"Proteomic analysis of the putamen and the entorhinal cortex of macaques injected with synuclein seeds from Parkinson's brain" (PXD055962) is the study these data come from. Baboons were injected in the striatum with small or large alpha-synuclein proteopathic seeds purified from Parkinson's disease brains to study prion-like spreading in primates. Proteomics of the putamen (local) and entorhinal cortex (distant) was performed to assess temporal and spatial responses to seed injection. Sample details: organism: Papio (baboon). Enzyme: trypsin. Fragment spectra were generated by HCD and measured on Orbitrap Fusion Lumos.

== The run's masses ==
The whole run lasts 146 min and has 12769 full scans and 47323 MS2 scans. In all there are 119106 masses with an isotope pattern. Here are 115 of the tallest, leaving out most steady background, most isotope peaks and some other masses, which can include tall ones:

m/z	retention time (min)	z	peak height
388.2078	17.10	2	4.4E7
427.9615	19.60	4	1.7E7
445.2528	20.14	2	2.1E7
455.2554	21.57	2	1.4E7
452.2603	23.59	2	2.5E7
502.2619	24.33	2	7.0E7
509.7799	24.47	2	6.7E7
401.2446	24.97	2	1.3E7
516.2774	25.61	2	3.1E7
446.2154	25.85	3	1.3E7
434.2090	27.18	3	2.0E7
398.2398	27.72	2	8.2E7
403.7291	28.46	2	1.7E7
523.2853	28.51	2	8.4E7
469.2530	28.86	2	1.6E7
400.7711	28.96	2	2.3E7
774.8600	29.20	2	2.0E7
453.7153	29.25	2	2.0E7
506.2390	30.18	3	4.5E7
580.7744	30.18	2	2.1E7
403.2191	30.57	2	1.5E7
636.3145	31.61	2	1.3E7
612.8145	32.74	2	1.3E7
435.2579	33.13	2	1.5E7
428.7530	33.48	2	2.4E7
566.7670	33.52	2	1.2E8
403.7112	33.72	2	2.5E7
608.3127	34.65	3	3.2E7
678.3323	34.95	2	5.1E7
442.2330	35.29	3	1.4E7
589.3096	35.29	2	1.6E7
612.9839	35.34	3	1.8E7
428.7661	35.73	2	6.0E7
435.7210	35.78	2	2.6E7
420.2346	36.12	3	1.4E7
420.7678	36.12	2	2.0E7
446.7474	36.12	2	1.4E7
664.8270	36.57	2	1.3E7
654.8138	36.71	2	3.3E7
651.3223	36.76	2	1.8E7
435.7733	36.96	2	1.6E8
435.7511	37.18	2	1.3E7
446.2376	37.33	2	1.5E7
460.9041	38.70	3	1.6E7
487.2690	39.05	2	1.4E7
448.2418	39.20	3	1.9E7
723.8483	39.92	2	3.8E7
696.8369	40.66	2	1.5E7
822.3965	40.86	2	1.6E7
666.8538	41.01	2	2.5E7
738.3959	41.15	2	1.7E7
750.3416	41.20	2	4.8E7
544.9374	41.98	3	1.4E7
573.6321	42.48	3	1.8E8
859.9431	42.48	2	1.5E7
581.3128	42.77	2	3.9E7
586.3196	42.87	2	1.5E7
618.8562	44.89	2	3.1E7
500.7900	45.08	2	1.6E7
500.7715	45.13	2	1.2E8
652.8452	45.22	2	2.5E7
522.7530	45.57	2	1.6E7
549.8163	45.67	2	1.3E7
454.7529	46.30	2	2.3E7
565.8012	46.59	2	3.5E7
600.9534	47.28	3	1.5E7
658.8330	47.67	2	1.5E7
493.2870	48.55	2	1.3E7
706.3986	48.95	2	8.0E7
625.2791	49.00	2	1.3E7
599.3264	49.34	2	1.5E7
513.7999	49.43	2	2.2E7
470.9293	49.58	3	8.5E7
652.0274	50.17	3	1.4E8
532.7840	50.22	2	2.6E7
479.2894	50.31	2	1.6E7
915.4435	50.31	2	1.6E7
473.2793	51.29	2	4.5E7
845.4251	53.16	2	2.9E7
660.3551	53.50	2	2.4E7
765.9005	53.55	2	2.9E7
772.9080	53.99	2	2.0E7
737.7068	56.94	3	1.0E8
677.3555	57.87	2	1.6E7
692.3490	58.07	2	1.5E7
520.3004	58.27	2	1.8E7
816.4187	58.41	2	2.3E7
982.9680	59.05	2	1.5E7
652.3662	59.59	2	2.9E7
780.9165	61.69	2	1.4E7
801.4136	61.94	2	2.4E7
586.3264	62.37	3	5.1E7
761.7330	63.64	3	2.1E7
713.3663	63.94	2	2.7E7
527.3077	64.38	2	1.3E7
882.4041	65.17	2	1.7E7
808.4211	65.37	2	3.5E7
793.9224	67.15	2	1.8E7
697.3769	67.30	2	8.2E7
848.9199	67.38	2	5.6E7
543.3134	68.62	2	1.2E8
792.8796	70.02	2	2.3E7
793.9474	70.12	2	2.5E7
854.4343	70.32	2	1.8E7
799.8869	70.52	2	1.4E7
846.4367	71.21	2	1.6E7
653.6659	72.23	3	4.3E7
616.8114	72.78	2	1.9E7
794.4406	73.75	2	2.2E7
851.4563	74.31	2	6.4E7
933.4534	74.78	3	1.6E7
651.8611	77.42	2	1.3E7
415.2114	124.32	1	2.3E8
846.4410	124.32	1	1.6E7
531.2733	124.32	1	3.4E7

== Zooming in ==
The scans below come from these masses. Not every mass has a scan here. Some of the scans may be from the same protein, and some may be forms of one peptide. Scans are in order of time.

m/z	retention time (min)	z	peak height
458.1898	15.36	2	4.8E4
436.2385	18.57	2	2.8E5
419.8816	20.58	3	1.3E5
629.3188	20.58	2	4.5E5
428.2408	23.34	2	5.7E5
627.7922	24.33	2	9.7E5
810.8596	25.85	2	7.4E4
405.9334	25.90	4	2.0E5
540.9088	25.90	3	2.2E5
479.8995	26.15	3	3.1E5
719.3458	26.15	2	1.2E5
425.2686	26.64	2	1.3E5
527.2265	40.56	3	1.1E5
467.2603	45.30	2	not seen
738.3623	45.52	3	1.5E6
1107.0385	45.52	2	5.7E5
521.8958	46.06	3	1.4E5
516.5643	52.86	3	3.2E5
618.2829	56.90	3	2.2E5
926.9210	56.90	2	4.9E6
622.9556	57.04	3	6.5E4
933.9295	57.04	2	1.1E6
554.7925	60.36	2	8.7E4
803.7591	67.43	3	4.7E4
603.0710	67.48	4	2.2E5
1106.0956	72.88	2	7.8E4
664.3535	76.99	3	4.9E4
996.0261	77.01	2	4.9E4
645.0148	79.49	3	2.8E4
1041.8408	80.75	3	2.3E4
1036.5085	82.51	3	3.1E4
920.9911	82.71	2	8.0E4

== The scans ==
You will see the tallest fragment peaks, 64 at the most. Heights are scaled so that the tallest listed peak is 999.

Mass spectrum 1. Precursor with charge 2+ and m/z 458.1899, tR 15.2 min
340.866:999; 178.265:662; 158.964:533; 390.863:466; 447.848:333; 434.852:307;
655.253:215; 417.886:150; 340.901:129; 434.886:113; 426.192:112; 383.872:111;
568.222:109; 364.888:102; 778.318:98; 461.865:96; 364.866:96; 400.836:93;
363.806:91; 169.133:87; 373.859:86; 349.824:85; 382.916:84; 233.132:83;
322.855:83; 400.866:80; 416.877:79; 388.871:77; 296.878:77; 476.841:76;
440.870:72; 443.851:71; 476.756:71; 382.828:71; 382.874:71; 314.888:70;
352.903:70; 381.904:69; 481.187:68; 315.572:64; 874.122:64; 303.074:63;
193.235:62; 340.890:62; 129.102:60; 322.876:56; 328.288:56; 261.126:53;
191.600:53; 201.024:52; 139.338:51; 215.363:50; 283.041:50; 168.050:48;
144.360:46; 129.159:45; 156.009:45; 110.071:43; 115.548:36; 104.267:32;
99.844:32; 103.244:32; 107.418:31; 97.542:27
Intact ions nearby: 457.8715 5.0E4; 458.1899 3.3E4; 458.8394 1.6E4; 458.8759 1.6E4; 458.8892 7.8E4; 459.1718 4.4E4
Call: M[Oxidation]LSSC[Propionamide]C[Carbamidomethyl]K [long shot]
Fragment matches:
655.253: y5
426.192: parent-CH4SO 2+
568.222: y4
233.132: a2
481.187: y3
129.102: y1-H2O
261.126: b2

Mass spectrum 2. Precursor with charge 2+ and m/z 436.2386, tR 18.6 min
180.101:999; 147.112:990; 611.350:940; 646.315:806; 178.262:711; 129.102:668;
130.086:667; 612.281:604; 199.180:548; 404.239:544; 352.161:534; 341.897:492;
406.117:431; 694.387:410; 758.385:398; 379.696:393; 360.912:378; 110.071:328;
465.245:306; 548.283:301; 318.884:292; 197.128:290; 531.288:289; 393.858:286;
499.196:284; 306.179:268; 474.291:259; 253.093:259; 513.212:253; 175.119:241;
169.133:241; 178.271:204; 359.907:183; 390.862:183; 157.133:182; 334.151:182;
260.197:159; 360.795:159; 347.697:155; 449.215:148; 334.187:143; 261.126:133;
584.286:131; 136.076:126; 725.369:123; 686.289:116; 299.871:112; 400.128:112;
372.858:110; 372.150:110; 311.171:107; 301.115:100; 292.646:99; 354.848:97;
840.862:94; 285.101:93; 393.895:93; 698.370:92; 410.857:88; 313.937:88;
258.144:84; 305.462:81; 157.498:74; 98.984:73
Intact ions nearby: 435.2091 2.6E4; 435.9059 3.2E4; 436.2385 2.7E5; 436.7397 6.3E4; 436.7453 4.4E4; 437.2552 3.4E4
Call: IM[Oxidation]HDVIK [near certain]
Fragment matches:
147.112: y1
611.350: y5
129.102: y1-H2O
130.086: y1-NH3
612.281: b5
404.239: parent-CH4SO 2+
352.161: HDV internal
694.387: y6-CH4SO
758.385: y6
379.696: y6 2+
110.071: imm H
465.245: HDVI internal
548.283: b5-CH4SO
197.128: b2-CH4SO
499.196: M[Oxidation]HDV internal
306.179: y5 2+
474.291: y4
513.212: b4
260.197: y2
347.697: y6-CH4SO 2+
449.215: b4-CH4SO
334.187: b3-CH4SO
261.126: b2
584.286: a5
725.369: b6
400.128: M[Oxidation]HD internal

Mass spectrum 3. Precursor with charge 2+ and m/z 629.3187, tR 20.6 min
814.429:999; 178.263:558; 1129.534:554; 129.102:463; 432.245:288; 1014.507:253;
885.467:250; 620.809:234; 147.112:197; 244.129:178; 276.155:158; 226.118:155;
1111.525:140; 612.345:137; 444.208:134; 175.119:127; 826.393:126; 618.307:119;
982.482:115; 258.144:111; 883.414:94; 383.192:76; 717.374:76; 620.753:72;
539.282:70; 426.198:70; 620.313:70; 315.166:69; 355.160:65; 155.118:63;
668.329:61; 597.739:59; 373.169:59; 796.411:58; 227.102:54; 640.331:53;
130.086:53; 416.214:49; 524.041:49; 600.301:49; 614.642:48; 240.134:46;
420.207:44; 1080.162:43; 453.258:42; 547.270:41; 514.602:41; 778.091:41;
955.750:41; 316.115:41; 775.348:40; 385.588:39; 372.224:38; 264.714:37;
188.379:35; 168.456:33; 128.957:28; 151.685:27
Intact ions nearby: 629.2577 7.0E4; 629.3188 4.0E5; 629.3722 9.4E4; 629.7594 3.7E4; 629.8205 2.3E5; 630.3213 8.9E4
Call: KDEAPVADGVEK [near certain]
Fragment matches:
814.429: y8
1129.534: y11
129.102: y1-H2O
432.245: y4
1014.507: y10
885.467: y9
620.809: parent-NH3 2+
147.112: y1
244.129: b2
276.155: y2
226.118: b2-H2O
1111.525: b11
444.208: b4
826.393: b8
618.307: y6
982.482: b10
258.144: y2-H2O
883.414: b9
383.192: PVAD internal
717.374: y7
539.282: PVADGV internal
426.198: b4-H2O
620.313: parent-H2O 2+
355.160: b3-H2O
373.169: b3
796.411: y8-H2O
227.102: b2-NH3
640.331: b6
130.086: y1-NH3
416.214: a4
600.301: y6-H2O
547.270: y5
316.115: DEA internal

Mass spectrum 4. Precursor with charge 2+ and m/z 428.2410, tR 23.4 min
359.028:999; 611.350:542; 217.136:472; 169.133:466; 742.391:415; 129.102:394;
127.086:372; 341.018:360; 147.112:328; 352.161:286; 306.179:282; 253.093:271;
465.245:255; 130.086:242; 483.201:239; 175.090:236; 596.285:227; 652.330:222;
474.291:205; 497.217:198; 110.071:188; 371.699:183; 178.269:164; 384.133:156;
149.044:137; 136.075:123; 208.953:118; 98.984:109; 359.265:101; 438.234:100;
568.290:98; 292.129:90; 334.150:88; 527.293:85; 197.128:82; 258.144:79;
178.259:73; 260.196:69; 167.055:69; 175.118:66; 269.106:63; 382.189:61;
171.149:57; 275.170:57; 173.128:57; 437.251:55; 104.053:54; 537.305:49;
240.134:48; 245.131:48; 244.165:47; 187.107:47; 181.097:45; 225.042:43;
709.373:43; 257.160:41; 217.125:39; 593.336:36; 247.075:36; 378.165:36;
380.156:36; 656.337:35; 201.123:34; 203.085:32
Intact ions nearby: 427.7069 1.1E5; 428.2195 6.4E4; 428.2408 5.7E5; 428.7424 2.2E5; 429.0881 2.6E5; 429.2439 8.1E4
Relative to scan 2, the neutral mass is about 16.00 Da lighter. Shared peaks include scan 2's y1, y2, y4, y5 and y5 2+. Moved by the same mass: that scan's b2 to 245.131, b4 to 497.217, b5 to 596.285, b6 to 709.373, y6 to 742.391.
Call: IMHDVIK [near certain]
Fragment matches:
611.350: y5
217.136: a2
742.391: y6
129.102: y1-H2O
147.112: y1
352.161: HDV internal
306.179: y5 2+
465.245: HDVI internal
130.086: y1-NH3
483.201: MHDV internal
596.285: b5
474.291: y4
497.217: b4
110.071: imm H
371.699: y6 2+
384.133: MHD internal
359.265: y3
568.290: a5
260.196: y2
382.189: b3
104.053: imm M
245.131: b2
709.373: b6
593.336: y5-H2O

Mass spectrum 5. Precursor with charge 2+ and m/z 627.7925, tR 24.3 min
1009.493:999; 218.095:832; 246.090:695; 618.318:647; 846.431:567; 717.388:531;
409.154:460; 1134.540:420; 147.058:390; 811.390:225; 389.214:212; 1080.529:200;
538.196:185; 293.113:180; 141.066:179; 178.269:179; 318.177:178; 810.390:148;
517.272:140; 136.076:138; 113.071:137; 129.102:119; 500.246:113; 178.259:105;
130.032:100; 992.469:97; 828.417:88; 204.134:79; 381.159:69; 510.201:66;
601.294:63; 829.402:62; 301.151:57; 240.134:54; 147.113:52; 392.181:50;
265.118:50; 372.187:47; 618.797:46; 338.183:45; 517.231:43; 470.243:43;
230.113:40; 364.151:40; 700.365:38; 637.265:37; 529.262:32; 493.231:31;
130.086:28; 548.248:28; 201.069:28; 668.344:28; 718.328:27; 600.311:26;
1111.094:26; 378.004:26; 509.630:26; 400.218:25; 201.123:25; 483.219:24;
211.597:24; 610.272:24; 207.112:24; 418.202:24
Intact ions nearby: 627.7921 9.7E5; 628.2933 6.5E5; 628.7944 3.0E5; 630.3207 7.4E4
Call: C[Propionamide]AYEVTQANGK [very likely]
Fragment matches:
1009.493: y9
218.095: a2
246.090: b2
618.318: y6
846.431: y8
717.388: y7
409.154: b3
147.058: a1
389.214: y4
1080.529: y10
538.196: b4
293.113: YE internal
318.177: y3
517.272: y5
136.076: imm Y
129.102: y1-H2O
500.246: y5-NH3
992.469: y9-NH3
828.417: y8-H2O
204.134: y2
381.159: a3
510.201: a4
601.294: y6-NH3
829.402: y8-NH3
301.151: y3-NH3
147.113: y1
392.181: YEV internal
265.118: YE-CO internal
372.187: y4-NH3
230.113: TQ internal
364.151: AYE internal
700.365: y7-NH3
637.265: b5
493.231: YEVT internal
130.086: y1-NH3
600.311: y6-H2O
400.218: VTQA internal
201.123: VT internal

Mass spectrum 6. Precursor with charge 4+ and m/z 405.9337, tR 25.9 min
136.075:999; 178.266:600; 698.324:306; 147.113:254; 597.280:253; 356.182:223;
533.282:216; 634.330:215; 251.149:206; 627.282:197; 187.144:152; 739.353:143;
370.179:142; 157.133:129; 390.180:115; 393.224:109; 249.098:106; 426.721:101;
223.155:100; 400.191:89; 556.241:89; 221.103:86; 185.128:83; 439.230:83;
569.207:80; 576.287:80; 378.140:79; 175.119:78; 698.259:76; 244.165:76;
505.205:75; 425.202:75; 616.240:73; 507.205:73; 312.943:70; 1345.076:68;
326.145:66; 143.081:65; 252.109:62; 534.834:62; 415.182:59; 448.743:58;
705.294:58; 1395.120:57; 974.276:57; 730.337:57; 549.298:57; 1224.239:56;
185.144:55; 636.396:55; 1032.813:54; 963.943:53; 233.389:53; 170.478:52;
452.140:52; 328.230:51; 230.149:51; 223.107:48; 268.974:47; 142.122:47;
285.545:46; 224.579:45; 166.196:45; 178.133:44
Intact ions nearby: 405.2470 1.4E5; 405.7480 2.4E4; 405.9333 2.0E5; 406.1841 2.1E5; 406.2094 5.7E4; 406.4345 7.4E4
Call: YSTHLHLAEDC[Carbamidomethyl]M[Oxidation]K [very likely]
Fragment matches:
136.075: imm Y
147.113: y1
739.353: b6
370.179: b6 2+
390.180: y3-CH4SO
426.721: b7 2+
439.230: STHL internal
569.207: y4
505.205: y4-CH4SO
326.145: STH internal
230.149: y2-CH4SO
223.107: a2

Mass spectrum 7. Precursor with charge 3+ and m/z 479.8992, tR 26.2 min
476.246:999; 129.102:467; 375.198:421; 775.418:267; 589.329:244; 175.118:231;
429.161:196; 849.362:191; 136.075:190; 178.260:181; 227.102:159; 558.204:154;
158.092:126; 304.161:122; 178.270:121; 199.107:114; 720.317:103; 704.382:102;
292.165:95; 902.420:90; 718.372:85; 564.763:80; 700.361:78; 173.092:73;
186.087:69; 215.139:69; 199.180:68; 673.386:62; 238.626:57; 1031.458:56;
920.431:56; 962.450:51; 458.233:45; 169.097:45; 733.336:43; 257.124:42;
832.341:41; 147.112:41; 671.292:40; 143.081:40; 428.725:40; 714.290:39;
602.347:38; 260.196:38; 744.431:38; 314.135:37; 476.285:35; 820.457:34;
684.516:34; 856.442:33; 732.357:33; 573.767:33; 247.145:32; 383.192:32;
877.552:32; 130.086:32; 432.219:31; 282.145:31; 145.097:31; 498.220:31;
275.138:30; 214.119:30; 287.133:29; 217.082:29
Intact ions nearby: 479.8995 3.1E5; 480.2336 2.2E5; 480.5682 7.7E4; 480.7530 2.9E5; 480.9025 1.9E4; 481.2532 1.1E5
Call: YKPESDELTAER [very likely]; else KYPESDELTAER [long shot]
The peaks leave doubt about the order of one residue pair.
Fragment matches (first sequence):
476.246: y4
375.198: y3
589.329: y5
175.118: y1
429.161: PESD internal
849.362: b7
136.075: imm Y
227.102: PE internal
558.204: PESDE internal
158.092: y1-NH3
304.161: y2
199.107: PE-CO internal
720.317: b6
292.165: b2
902.420: y8-H2O
718.372: y6
564.763: y10-H2O 2+
700.361: y6-H2O
173.092: TA internal
215.139: LT internal
238.626: y4 2+
1031.458: y9-H2O
920.431: y8
962.450: b8
458.233: y4-H2O
832.341: b7-NH3
671.292: PESDEL internal
314.135: PES internal
573.767: y10 2+
145.097: TA-CO internal
275.138: b2-NH3
287.133: y2-NH3
217.082: ES internal

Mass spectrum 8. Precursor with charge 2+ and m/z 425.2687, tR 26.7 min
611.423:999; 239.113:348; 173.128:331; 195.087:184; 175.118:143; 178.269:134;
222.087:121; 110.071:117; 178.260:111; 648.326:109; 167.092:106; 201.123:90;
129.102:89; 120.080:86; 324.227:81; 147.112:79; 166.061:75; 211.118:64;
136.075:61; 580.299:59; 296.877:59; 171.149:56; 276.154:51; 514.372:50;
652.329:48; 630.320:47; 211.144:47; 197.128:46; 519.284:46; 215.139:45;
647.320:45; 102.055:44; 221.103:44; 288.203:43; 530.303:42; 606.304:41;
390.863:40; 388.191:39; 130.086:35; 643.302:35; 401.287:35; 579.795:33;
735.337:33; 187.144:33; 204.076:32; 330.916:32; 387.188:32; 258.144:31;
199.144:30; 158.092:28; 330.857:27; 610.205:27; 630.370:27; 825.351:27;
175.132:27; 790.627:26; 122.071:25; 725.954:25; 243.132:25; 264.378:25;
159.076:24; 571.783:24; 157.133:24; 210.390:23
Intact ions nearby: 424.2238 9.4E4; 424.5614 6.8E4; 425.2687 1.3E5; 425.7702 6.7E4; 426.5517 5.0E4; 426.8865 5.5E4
Call: THPLLIR [near certain]
Fragment matches:
611.423: y5
239.113: b2
175.118: y1
110.071: imm H
324.227: PLL internal
211.118: a2
514.372: y4
221.103: b2-H2O
288.203: y2
401.287: y3
158.092: y1-NH3

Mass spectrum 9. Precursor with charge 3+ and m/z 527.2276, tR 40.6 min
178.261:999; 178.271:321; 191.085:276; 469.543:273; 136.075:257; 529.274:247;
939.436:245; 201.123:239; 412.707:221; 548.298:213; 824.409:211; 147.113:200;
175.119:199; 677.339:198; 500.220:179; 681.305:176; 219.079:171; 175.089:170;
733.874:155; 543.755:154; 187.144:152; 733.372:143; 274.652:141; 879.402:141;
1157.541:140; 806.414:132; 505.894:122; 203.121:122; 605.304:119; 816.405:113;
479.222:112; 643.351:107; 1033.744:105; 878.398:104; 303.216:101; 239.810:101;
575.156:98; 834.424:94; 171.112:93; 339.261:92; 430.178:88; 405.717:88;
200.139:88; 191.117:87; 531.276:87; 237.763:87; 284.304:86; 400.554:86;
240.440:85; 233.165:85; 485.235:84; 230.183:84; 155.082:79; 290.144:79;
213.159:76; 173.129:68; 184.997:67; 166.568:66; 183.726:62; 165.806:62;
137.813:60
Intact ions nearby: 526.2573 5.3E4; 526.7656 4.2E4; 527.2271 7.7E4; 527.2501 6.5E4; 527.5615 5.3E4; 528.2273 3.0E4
Call: M[Oxidation]AGM[Oxidation]AFDFENMKR [near certain]
Fragment matches:
191.085: a2
939.436: y7
412.707: y6 2+
548.298: y4
824.409: y6
175.119: y1
677.339: y5
681.305: y11 2+
219.079: b2
543.755: y8 2+
274.652: y4 2+
1157.541: y9
505.894: parent-CH4SO 3+
303.216: y2
430.178: b5-CH4SO
531.276: y4-NH3
155.082: b2-CH4SO

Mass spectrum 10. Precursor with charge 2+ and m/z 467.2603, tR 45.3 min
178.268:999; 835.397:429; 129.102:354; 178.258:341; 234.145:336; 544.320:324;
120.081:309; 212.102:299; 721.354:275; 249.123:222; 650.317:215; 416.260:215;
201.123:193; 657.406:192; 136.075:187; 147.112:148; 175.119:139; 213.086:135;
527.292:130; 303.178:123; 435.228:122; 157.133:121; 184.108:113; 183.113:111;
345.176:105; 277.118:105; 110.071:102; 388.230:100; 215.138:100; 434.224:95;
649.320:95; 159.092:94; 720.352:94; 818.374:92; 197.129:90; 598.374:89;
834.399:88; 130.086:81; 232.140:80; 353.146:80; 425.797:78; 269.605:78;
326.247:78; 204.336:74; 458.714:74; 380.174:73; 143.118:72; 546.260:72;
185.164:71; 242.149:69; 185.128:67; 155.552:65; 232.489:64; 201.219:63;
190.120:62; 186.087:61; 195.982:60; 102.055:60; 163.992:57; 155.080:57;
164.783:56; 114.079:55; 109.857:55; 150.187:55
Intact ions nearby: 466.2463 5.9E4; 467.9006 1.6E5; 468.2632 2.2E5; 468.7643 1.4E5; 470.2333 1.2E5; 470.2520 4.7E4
Call: EFIQLAGR [near certain]
Fragment matches:
544.320: y5
120.081: imm F
249.123: a2
416.260: y4
657.406: y6
175.119: y1
527.292: y5-NH3
303.178: y3
277.118: b2
232.140: y2
242.149: LAG internal
102.055: a1

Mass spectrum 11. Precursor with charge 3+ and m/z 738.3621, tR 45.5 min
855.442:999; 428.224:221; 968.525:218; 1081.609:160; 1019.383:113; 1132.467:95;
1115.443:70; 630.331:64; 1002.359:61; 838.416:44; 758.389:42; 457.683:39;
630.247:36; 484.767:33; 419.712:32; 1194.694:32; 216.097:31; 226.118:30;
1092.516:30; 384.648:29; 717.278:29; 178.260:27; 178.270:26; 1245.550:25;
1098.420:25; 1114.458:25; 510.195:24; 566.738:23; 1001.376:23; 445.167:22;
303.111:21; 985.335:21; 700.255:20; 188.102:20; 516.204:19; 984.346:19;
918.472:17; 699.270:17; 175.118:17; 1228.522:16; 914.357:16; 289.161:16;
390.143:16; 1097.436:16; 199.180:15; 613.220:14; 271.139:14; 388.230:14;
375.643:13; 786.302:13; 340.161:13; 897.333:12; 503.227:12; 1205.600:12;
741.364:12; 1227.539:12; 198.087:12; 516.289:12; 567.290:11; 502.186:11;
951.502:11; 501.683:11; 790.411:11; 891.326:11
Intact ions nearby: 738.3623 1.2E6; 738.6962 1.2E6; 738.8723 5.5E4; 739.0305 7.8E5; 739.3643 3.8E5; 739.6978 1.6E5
Call: NTNDANSC[Propionamide]QIIIPQNQVNR [very likely]
Fragment matches:
855.442: y7
428.224: y7 2+
968.525: y8
1081.609: y9
1019.383: b9
1132.467: b10
1115.443: b10-NH3
630.331: y5
1002.359: b9-NH3
838.416: y7-NH3
758.389: y6
630.247: b6
484.767: y8 2+
419.712: y7-NH3 2+
1194.694: y10
216.097: b2
226.118: PQ internal
717.278: b7
1245.550: b11
1114.458: b10-H2O
1001.376: b9-H2O
445.167: b4
303.111: C[Propionamide]Q internal
700.255: b7-NH3
188.102: a2
516.204: b5
699.270: b7-H2O
175.118: y1
1228.522: b11-NH3
289.161: y2
390.143: SC[Propionamide]Q internal
613.220: b6-NH3
388.230: y3
340.161: PQN internal
503.227: SC[Propionamide]QI internal
741.364: y6-NH3
1227.539: b11-H2O
198.087: b2-H2O
516.289: y4
567.290: PQNQV internal
951.502: y8-NH3
891.326: b8

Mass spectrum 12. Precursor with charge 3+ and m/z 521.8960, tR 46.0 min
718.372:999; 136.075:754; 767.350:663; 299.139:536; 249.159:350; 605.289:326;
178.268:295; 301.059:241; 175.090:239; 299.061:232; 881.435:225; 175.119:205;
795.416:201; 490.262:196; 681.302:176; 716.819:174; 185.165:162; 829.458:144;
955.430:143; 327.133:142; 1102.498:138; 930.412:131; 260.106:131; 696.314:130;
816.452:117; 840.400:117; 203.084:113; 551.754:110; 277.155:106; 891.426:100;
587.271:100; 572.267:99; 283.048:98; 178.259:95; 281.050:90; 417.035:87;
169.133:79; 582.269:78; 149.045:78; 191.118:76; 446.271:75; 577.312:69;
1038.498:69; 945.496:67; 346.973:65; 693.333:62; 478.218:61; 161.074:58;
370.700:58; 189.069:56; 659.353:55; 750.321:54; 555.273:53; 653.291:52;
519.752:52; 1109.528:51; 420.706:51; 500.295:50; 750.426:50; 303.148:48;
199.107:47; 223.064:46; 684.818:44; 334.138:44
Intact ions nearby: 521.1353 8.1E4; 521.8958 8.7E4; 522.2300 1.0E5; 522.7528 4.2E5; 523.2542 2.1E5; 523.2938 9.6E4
Against scan 9, the neutral mass is about 15.99 Da lighter. Recurring here: that scan's y1 and y11 2+. Moved by the same mass: that scan's b2 to 203.084.
Call: MAGMAFDFENM[Oxidation]KR [near certain]
Fragment matches:
175.090: a2
175.119: y1
681.302: y11 2+
716.819: y12 2+
955.430: y7
1102.498: y8
260.106: b3
840.400: y6
203.084: b2
551.754: y8 2+
891.426: y7-CH4SO
587.271: y9 2+
1038.498: y8-CH4SO
693.333: y5
478.218: y7 2+
555.273: y9-CH4SO 2+
519.752: y8-CH4SO 2+
420.706: y6 2+
500.295: y4-CH4SO
684.818: y12-CH4SO 2+
Further peaks fit a co-eluting peptide: YYLDSLDR [z=2] - b2 327.133, y4 490.262, y5 605.289, y6 718.372, y7 881.435

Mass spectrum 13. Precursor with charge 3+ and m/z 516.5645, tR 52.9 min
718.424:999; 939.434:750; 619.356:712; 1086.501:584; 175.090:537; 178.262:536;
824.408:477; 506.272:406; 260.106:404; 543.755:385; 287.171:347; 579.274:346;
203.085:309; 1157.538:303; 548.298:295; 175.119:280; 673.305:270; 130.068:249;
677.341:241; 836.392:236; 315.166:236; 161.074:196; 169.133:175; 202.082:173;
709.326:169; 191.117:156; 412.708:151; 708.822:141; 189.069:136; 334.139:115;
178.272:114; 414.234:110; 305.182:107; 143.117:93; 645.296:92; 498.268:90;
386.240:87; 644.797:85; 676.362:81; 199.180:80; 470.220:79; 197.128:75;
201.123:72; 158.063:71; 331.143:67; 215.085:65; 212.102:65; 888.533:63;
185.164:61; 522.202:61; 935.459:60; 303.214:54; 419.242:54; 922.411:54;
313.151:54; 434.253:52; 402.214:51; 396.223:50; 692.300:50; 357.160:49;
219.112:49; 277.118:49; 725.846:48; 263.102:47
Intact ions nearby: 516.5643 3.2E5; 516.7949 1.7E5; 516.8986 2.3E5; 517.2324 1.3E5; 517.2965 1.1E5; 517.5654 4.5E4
Compared with scan 12, this peptide measures about 15.99 Da lighter. Recurring here: scan 12's b2, b3 and y1. Moved by the same mass, divided by the ion's charge: scan 12's y5 to 677.341, y6 to 824.408, y6 2+ to 412.708, y7 to 939.434, y7 2+ to 470.220.
Call: MAGMAFDFENMKR [near certain]
Fragment matches:
939.434: y7
1086.501: y8
175.090: a2
824.408: y6
260.106: b3
543.755: y8 2+
579.274: y9 2+
203.085: b2
1157.538: y9
548.298: y4
175.119: y1
673.305: y11 2+
677.341: y5
161.074: GM-CO internal
709.326: y12 2+ isotope
191.117: AF-CO internal
412.708: y6 2+
708.822: y12 2+
189.069: GM internal
334.139: AFD internal
645.296: y10 2+ isotope
644.797: y10 2+
470.220: y7 2+
331.143: AGMA internal
522.202: FENM internal
303.214: y2
922.411: y7-NH3
434.253: y3
219.112: AF internal
277.118: FE internal
263.102: FD internal
Further peaks fit a co-eluting peptide: SGGIVISPFR [z=2] - b3 202.082, b4 315.166, b5 414.234, y3 419.242, y4 506.272, y5 619.356, y6 718.424, y8 888.533

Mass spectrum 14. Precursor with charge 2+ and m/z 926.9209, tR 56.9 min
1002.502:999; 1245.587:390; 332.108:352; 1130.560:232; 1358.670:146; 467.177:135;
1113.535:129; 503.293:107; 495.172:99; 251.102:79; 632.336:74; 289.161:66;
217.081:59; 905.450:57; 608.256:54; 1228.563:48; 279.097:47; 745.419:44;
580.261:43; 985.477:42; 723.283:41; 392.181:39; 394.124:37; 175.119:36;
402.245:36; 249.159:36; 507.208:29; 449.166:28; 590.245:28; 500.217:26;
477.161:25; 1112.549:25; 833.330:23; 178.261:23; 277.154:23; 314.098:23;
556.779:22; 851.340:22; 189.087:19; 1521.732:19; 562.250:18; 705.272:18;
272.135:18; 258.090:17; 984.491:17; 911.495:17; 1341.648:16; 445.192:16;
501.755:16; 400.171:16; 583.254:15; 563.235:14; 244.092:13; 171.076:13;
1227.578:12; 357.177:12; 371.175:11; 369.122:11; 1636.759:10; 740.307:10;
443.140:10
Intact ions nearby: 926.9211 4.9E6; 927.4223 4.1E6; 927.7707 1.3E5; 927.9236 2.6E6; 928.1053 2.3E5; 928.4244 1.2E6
Call: TDDYLDQPC[Carbamidomethyl]LETINR [near certain]
Fragment matches:
1002.502: y8
1245.587: y10
332.108: b3
1130.560: y9
1358.670: y11
467.177: a4
1113.535: y9-NH3
503.293: y4
495.172: b4
251.102: DY-CO internal
632.336: y5
289.161: y2
217.081: b2
905.450: y7
608.256: b5
1228.563: y10-NH3
279.097: DY internal
745.419: y6
580.261: a5
985.477: y8-NH3
723.283: b6
392.181: DYL internal
394.124: DDY internal
175.119: y1
402.245: y3
249.159: YL-CO internal
507.208: DDYL internal
590.245: b5-H2O
500.217: PC[Carbamidomethyl]LE internal
477.161: b4-H2O
1112.549: y9-H2O
833.330: b7-H2O
277.154: YL internal
314.098: b3-H2O
556.779: y9-H2O 2+
851.340: b7
189.087: a2
1521.732: y12
705.272: b6-H2O
272.135: y2-NH3
258.090: PC[Carbamidomethyl] internal
984.491: y8-H2O
1341.648: y11-NH3
501.755: y8 2+
244.092: DQ internal
1227.578: y10-H2O
357.177: LDQ internal
371.175: PC[Carbamidomethyl]L internal
1636.759: y13

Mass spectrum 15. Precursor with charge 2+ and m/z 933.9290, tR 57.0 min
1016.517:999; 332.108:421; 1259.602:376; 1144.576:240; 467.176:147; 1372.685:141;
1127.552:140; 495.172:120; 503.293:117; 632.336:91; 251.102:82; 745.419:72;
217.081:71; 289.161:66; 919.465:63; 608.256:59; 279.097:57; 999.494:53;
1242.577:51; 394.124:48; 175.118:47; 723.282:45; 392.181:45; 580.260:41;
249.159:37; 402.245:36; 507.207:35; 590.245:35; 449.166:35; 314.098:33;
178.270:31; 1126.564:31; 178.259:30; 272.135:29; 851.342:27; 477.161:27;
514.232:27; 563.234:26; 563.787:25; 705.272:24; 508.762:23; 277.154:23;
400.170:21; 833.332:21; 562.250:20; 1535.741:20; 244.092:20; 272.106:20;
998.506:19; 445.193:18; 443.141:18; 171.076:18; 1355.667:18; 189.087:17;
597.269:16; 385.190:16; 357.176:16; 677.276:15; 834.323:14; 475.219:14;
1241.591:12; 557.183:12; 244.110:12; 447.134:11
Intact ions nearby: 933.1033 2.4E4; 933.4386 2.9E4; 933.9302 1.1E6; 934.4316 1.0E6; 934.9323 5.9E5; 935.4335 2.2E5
Relative to scan 14, this peptide measures about 14.02 Da heavier. Recurring here: scan 14's b6, b7, y1, y2, y3, y4, y5 and y6. Moved by the same mass, divided by the ion's charge: scan 14's y7 to 919.465, y8 to 1016.517, y8 2+ to 508.762, y9 to 1144.576, y10 to 1259.602.
Call: TDDYLDQPC[Propionamide]LETINR [very likely]
Fragment matches:
1016.517: y8
332.108: b3
1259.602: y10
1144.576: y9
467.176: a4
1372.685: y11
1127.552: y9-NH3
495.172: b4
503.293: y4
632.336: y5
251.102: DY-CO internal
745.419: y6
217.081: b2
289.161: y2
919.465: y7
608.256: b5
279.097: DY internal
999.494: y8-NH3
1242.577: y10-NH3
394.124: DDY internal
175.118: y1
723.282: b6
392.181: DYL internal
580.260: a5
249.159: YL-CO internal
402.245: y3
507.207: DDYL internal
590.245: b5-H2O
314.098: b3-H2O
1126.564: y9-H2O
272.135: y2-NH3
851.342: b7
477.161: b4-H2O
514.232: PC[Propionamide]LE internal
563.787: y9-H2O 2+
705.272: b6-H2O
508.762: y8 2+
277.154: YL internal
833.332: b7-H2O
1535.741: y12
244.092: DQ internal
272.106: PC[Propionamide] internal
998.506: y8-H2O
1355.667: y11-NH3
189.087: a2
385.190: PC[Propionamide]L internal
357.176: LDQ internal
1241.591: y10-H2O
244.110: PC[Propionamide]-CO internal

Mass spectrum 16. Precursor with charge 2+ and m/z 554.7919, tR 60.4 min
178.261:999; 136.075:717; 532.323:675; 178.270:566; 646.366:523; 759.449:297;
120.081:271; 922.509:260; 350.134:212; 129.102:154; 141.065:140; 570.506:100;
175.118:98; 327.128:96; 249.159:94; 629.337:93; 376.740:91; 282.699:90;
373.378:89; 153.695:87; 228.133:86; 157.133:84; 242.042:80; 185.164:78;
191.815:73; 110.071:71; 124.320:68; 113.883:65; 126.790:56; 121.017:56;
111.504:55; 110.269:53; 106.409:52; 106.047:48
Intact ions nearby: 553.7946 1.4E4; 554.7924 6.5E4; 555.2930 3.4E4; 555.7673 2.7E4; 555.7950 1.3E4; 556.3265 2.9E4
Call: ADYLNPLFR [near certain]
Fragment matches:
136.075: imm Y
532.323: y4
646.366: y5
759.449: y6
120.081: imm F
922.509: y7
350.134: b3
175.118: y1
629.337: y5-NH3
228.133: LN internal

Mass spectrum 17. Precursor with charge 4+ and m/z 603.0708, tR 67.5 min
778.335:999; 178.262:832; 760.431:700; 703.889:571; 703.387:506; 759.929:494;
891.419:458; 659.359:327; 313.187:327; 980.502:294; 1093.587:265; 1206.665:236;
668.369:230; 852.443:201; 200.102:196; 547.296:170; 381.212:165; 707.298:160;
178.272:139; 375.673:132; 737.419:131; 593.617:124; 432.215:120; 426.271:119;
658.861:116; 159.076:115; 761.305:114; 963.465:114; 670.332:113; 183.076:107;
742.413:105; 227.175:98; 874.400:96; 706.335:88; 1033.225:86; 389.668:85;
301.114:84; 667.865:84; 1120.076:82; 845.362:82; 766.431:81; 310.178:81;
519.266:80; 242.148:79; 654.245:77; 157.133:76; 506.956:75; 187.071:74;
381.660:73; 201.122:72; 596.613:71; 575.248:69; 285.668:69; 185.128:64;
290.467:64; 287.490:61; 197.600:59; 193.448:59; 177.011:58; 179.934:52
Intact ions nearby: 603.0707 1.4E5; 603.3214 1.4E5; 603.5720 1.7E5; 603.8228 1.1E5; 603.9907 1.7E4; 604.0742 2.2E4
Call: GEYKDNALLAQLIQDKLDAYK [near certain]
Fragment matches:
778.335: b7
760.431: y13 2+ isotope
703.889: y12 2+ isotope
703.387: y12 2+
759.929: y13 2+
891.419: b8
659.359: y11-NH3 2+
313.187: LAQ internal
980.502: y8
1093.587: y9
1206.665: y10
852.443: y7
200.102: AQ internal
547.296: y9 2+
381.212: y3
707.298: b6
737.419: y6
426.271: LLAQ internal
658.861: y11-H2O 2+
159.076: a2
761.305: b7-NH3
227.175: LL internal
874.400: b8-NH3
389.668: b7 2+
301.114: DNA internal
667.865: y11 2+
310.178: y2
242.148: QL internal
157.133: AL-CO internal
506.956: y13 3+
187.071: b2
575.248: b5-H2O
185.128: AL internal

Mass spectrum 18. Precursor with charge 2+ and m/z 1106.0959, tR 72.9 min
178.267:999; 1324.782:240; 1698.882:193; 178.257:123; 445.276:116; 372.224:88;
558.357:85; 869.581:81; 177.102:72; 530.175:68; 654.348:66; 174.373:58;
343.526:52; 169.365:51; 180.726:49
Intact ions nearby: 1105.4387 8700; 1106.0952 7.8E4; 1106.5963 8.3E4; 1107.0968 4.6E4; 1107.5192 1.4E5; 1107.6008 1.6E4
Call: LGAASLGSDDPETQVVLINAIK [toss-up]
Fragment matches:
1324.782: y12
1698.882: y16
445.276: y4
558.357: y5
869.581: y8
654.348: PETQVV internal

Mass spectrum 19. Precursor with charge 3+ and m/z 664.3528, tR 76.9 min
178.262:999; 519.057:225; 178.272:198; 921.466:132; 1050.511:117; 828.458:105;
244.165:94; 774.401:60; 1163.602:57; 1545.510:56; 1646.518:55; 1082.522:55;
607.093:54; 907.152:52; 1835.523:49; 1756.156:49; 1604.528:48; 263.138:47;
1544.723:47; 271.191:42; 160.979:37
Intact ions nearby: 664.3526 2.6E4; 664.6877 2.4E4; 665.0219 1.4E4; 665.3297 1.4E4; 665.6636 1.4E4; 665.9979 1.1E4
Call: YNQLPLVIEFTEQTAPK [very likely]
Fragment matches:
921.466: y8
1050.511: y9
828.458: b7
244.165: y2
774.401: y7
1163.602: y10

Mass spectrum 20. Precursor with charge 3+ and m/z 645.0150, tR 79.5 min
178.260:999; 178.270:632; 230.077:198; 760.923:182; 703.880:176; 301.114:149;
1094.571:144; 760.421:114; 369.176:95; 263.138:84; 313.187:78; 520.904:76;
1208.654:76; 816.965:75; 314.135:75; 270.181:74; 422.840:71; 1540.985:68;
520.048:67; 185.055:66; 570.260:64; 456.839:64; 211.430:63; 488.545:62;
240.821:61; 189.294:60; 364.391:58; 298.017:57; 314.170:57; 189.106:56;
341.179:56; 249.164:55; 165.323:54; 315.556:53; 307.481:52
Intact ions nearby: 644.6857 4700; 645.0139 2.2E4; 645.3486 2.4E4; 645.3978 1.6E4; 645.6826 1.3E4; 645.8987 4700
Call: DNALLAQLIQ[Deamidated]DKLDAYK [likely]
Fragment matches:
230.077: b2
760.923: y13 2+ isotope
703.880: y12 2+
301.114: b3
1094.571: y9
760.421: y13 2+
816.965: y14 2+

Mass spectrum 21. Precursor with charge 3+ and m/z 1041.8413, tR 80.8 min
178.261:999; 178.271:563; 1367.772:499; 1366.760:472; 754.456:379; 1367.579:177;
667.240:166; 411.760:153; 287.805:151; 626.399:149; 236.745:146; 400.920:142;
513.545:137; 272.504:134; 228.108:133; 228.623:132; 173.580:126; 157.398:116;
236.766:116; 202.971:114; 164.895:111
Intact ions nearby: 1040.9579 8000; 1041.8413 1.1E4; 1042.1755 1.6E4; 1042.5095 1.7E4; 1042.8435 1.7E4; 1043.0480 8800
Call: M[Oxidation]DQFEGPPANYINTYPTDLSVGAGPAILR [toss-up]
Fragment matches:
1367.772: y14 isotope
1366.760: y14
754.456: y8
667.240: b5
626.399: y6

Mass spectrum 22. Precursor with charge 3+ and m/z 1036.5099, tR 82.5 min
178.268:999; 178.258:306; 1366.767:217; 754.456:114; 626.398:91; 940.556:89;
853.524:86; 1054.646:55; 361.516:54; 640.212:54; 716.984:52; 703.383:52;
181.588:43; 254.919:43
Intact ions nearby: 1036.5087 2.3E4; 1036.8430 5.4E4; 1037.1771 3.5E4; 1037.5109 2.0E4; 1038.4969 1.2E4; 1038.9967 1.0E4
Call: MDQFEGPPANYINTYPTDLSVGAGPAILR [toss-up]
Fragment matches:
1366.767: y14
754.456: y8
626.398: y6
940.556: y10
853.524: y9

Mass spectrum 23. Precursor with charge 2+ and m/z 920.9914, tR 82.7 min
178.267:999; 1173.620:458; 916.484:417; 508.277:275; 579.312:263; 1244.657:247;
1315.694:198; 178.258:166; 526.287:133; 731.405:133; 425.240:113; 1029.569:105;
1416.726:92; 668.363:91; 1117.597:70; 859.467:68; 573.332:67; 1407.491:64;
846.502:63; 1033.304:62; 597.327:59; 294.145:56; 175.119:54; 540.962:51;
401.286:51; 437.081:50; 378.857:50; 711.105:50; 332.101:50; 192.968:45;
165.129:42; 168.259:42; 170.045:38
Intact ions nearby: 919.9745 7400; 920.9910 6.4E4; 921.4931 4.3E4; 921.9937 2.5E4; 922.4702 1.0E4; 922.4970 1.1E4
Call: [Gln->pyro-Glu]-QTVLTAAGSIGQASGDLLR [near certain]
Fragment matches:
1173.620: y12
916.484: y9
508.277: b5-H2O
579.312: b6-H2O
1244.657: y13
1315.694: y14
526.287: b5
731.405: y7
425.240: b4
1029.569: y10
668.363: b7
859.467: y8
573.332: y5
597.327: b6
294.145: b3-H2O
175.119: y1
401.286: y3

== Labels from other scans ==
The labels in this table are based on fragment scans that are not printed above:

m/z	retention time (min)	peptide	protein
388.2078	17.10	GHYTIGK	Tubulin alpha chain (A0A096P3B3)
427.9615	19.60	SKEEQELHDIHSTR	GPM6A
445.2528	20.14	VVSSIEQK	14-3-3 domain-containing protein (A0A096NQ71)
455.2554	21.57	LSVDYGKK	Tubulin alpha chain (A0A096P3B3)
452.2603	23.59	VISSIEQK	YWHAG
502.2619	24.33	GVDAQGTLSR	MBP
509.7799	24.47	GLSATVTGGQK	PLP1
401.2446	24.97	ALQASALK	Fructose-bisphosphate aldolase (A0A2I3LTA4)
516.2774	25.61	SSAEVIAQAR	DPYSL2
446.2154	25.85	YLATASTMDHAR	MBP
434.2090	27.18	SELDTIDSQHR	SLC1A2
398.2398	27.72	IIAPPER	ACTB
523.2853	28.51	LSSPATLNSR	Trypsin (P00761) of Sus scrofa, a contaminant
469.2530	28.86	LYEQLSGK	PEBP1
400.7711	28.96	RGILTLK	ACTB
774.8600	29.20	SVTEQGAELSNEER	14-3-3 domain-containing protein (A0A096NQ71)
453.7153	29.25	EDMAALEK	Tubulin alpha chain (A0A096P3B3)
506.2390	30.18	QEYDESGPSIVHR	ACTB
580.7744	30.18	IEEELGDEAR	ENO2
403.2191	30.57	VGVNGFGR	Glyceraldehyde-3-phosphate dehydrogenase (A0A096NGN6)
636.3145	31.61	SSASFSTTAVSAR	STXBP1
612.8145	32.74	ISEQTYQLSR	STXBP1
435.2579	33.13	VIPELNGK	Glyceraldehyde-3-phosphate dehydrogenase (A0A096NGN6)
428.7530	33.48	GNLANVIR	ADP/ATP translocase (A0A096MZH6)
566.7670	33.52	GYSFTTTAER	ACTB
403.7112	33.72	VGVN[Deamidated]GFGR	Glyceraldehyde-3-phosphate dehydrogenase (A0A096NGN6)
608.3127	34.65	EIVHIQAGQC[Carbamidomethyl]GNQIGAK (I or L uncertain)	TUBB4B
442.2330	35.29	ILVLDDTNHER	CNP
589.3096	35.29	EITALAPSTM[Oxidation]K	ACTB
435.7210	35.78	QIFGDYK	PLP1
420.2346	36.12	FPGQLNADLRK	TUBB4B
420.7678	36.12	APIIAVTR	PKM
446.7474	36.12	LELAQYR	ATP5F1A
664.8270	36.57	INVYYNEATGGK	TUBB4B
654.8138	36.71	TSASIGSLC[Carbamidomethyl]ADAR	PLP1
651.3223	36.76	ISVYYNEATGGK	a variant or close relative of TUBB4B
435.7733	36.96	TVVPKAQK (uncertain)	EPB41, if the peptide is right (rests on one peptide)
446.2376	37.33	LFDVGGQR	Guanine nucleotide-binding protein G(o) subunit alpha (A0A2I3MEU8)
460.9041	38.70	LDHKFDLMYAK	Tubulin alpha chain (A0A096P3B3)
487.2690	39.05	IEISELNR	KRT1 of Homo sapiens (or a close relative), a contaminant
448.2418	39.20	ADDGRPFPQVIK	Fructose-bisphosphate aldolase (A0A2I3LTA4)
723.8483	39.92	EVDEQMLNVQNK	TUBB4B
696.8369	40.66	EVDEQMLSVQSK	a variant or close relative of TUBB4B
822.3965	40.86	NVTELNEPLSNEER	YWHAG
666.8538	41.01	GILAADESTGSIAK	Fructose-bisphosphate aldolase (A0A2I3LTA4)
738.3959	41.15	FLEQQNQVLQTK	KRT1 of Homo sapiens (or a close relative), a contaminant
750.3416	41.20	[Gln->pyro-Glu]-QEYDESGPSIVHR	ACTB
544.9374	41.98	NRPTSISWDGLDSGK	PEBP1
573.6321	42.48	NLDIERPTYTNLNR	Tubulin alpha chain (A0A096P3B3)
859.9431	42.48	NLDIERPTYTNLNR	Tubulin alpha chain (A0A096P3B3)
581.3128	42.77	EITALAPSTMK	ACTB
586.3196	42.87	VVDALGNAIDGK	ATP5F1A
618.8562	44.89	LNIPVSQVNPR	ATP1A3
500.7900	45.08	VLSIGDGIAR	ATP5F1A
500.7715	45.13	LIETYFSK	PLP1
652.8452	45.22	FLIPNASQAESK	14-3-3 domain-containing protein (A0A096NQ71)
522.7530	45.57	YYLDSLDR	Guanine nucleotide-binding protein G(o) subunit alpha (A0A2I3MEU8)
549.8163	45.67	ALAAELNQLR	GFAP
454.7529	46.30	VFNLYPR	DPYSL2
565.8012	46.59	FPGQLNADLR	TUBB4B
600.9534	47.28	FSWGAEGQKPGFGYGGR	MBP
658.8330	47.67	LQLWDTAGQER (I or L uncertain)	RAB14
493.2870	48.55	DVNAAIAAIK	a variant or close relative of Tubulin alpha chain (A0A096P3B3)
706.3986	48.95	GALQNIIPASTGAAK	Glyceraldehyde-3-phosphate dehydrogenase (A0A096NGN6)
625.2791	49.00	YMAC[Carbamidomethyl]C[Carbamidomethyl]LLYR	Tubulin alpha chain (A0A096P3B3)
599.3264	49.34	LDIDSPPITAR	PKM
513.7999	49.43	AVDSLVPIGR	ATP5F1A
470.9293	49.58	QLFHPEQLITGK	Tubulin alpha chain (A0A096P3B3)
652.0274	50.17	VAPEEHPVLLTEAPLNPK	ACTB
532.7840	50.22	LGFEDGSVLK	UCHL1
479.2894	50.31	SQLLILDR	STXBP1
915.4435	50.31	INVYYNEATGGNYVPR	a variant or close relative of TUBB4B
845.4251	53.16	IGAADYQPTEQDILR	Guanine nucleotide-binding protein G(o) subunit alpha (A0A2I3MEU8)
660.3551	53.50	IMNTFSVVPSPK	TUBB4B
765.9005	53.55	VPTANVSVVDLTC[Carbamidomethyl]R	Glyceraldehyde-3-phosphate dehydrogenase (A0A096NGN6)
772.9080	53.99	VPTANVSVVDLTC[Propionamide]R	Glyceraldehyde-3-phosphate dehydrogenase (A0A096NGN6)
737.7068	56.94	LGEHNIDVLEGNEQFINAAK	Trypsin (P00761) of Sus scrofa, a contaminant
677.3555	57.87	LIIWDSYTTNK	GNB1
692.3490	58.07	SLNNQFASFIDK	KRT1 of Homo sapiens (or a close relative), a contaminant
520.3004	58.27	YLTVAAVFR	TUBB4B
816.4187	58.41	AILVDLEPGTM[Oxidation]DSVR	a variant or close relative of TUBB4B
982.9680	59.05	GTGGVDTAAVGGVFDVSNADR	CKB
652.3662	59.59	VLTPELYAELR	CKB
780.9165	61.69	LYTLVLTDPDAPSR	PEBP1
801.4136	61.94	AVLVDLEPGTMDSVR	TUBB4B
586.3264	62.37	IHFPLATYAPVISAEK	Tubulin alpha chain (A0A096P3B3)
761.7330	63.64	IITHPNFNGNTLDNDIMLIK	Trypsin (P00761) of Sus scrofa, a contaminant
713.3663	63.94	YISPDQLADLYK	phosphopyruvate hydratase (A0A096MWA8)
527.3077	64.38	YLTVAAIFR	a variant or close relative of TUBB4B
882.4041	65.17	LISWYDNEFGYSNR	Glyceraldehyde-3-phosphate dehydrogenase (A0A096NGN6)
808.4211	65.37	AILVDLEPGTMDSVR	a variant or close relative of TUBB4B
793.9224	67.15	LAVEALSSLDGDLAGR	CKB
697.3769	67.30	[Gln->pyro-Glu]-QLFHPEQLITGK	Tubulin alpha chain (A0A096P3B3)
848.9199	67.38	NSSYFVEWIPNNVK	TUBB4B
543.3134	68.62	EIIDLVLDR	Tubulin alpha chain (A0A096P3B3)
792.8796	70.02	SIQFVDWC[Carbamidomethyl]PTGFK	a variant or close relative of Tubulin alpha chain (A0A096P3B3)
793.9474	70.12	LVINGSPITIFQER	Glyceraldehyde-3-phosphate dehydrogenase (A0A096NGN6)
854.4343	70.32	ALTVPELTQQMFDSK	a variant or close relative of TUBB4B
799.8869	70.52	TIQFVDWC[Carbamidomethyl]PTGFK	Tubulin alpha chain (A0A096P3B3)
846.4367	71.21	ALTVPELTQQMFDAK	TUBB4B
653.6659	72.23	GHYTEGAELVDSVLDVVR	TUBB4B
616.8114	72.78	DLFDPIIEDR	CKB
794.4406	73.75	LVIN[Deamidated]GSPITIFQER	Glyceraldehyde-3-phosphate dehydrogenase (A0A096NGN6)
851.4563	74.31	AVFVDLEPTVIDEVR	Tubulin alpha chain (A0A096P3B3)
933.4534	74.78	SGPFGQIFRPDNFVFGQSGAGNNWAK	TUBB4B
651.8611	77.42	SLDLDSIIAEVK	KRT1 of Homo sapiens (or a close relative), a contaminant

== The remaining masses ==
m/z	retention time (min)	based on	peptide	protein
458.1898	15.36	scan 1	M[Oxidation]LSSC[Propionamide]C[Carbamidomethyl]K (only a guess)	STXBP1, if the peptide is right
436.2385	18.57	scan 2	IM[Oxidation]HDVIK	STXBP1
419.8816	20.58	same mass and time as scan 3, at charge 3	KDEAPVADGVEK	GAP43
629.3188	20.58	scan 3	KDEAPVADGVEK	GAP43
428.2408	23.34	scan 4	IMHDVIK	STXBP1
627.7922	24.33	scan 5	C[Propionamide]AYEVTQANGK	STXBP1
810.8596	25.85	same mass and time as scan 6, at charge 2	YSTHLHLAEDC[Carbamidomethyl]M[Oxidation]K	STXBP1
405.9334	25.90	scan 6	YSTHLHLAEDC[Carbamidomethyl]M[Oxidation]K	STXBP1
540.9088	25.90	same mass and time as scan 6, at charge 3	YSTHLHLAEDC[Carbamidomethyl]M[Oxidation]K	STXBP1
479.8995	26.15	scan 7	YKPESDELTAER	P4HB
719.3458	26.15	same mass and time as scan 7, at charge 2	YKPESDELTAER	P4HB
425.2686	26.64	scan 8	THPLLIR	RAVE complex protein Rav1 C-terminal domain-containing protein (A0A8I5NC54)
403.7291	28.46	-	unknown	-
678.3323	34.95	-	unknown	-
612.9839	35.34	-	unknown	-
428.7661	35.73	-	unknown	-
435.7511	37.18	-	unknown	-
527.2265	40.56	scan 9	M[Oxidation]AGM[Oxidation]AFDFENMKR	GDI1
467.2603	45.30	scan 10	EFIQLAGR	VAC14
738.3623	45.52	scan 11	NTNDANSC[Propionamide]QIIIPQNQVNR	GDI1
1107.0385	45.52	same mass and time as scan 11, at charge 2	NTNDANSC[Propionamide]QIIIPQNQVNR	GDI1
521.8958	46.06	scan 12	MAGMAFDFENM[Oxidation]KR	GDI1
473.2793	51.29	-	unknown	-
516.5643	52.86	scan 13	MAGMAFDFENMKR	GDI1
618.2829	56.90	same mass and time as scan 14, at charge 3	TDDYLDQPC[Carbamidomethyl]LETINR	GDI1
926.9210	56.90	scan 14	TDDYLDQPC[Carbamidomethyl]LETINR	GDI1
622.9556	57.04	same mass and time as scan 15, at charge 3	TDDYLDQPC[Propionamide]LETINR	GDI1
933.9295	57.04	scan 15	TDDYLDQPC[Propionamide]LETINR	GDI1
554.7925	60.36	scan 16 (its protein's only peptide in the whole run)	ADYLNPLFR	MTMR7 (rests on one peptide)
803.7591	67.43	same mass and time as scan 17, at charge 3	GEYKDNALLAQLIQDKLDAYK	STXBP1
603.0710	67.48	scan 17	GEYKDNALLAQLIQDKLDAYK	STXBP1
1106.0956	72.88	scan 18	LGAASLGSDDPETQVVLINAIK (uncertain)	Talin 2 (A0A096NM98), if the peptide is right
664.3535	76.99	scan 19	YNQLPLVIEFTEQTAPK	P4HB
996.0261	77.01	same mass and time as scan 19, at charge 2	YNQLPLVIEFTEQTAPK	P4HB
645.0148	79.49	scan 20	DNALLAQLIQ[Deamidated]DKLDAYK (uncertain)	STXBP1, if the peptide is right
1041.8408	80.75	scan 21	M[Oxidation]DQFEGPPANYINTYPTDLSVGAGPAILR (uncertain)	RAVE complex protein Rav1 C-terminal domain-containing protein (A0A8I5NC54), if the peptide is right
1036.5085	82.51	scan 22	MDQFEGPPANYINTYPTDLSVGAGPAILR (uncertain)	RAVE complex protein Rav1 C-terminal domain-containing protein (A0A8I5NC54), if the peptide is right
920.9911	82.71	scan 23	[Gln->pyro-Glu]-QTVLTAAGSIGQASGDLLR	Talin 2 (A0A096NM98)
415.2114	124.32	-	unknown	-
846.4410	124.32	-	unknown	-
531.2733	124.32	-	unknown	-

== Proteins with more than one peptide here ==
- Scans 2, 4, 5, 6 and 17: 4 peptides of Syntaxin-binding protein 1 (STXBP1, A0A2I3MJQ0, Papio anubis). These scans cover residues 14-20, 193-213, 344-356 and 552-562 of its 594 residues. Scans 1 and 20 may belong here too.
- Scans 7 and 19: 2 peptides of Protein disulfide-isomerase (P4HB, A0A096NTJ3, Papio anubis). These scans cover residues 233-249 and 329-340 of its 510 residues.
- Scans 9, 11, 12, 13, 14 and 15: 3 peptides of Rab GDP dissociation inhibitor (GDI1, A0A2I3M2R1, Papio anubis). These scans cover residues 194-208, 310-328 and 454-466 of its 477 residues.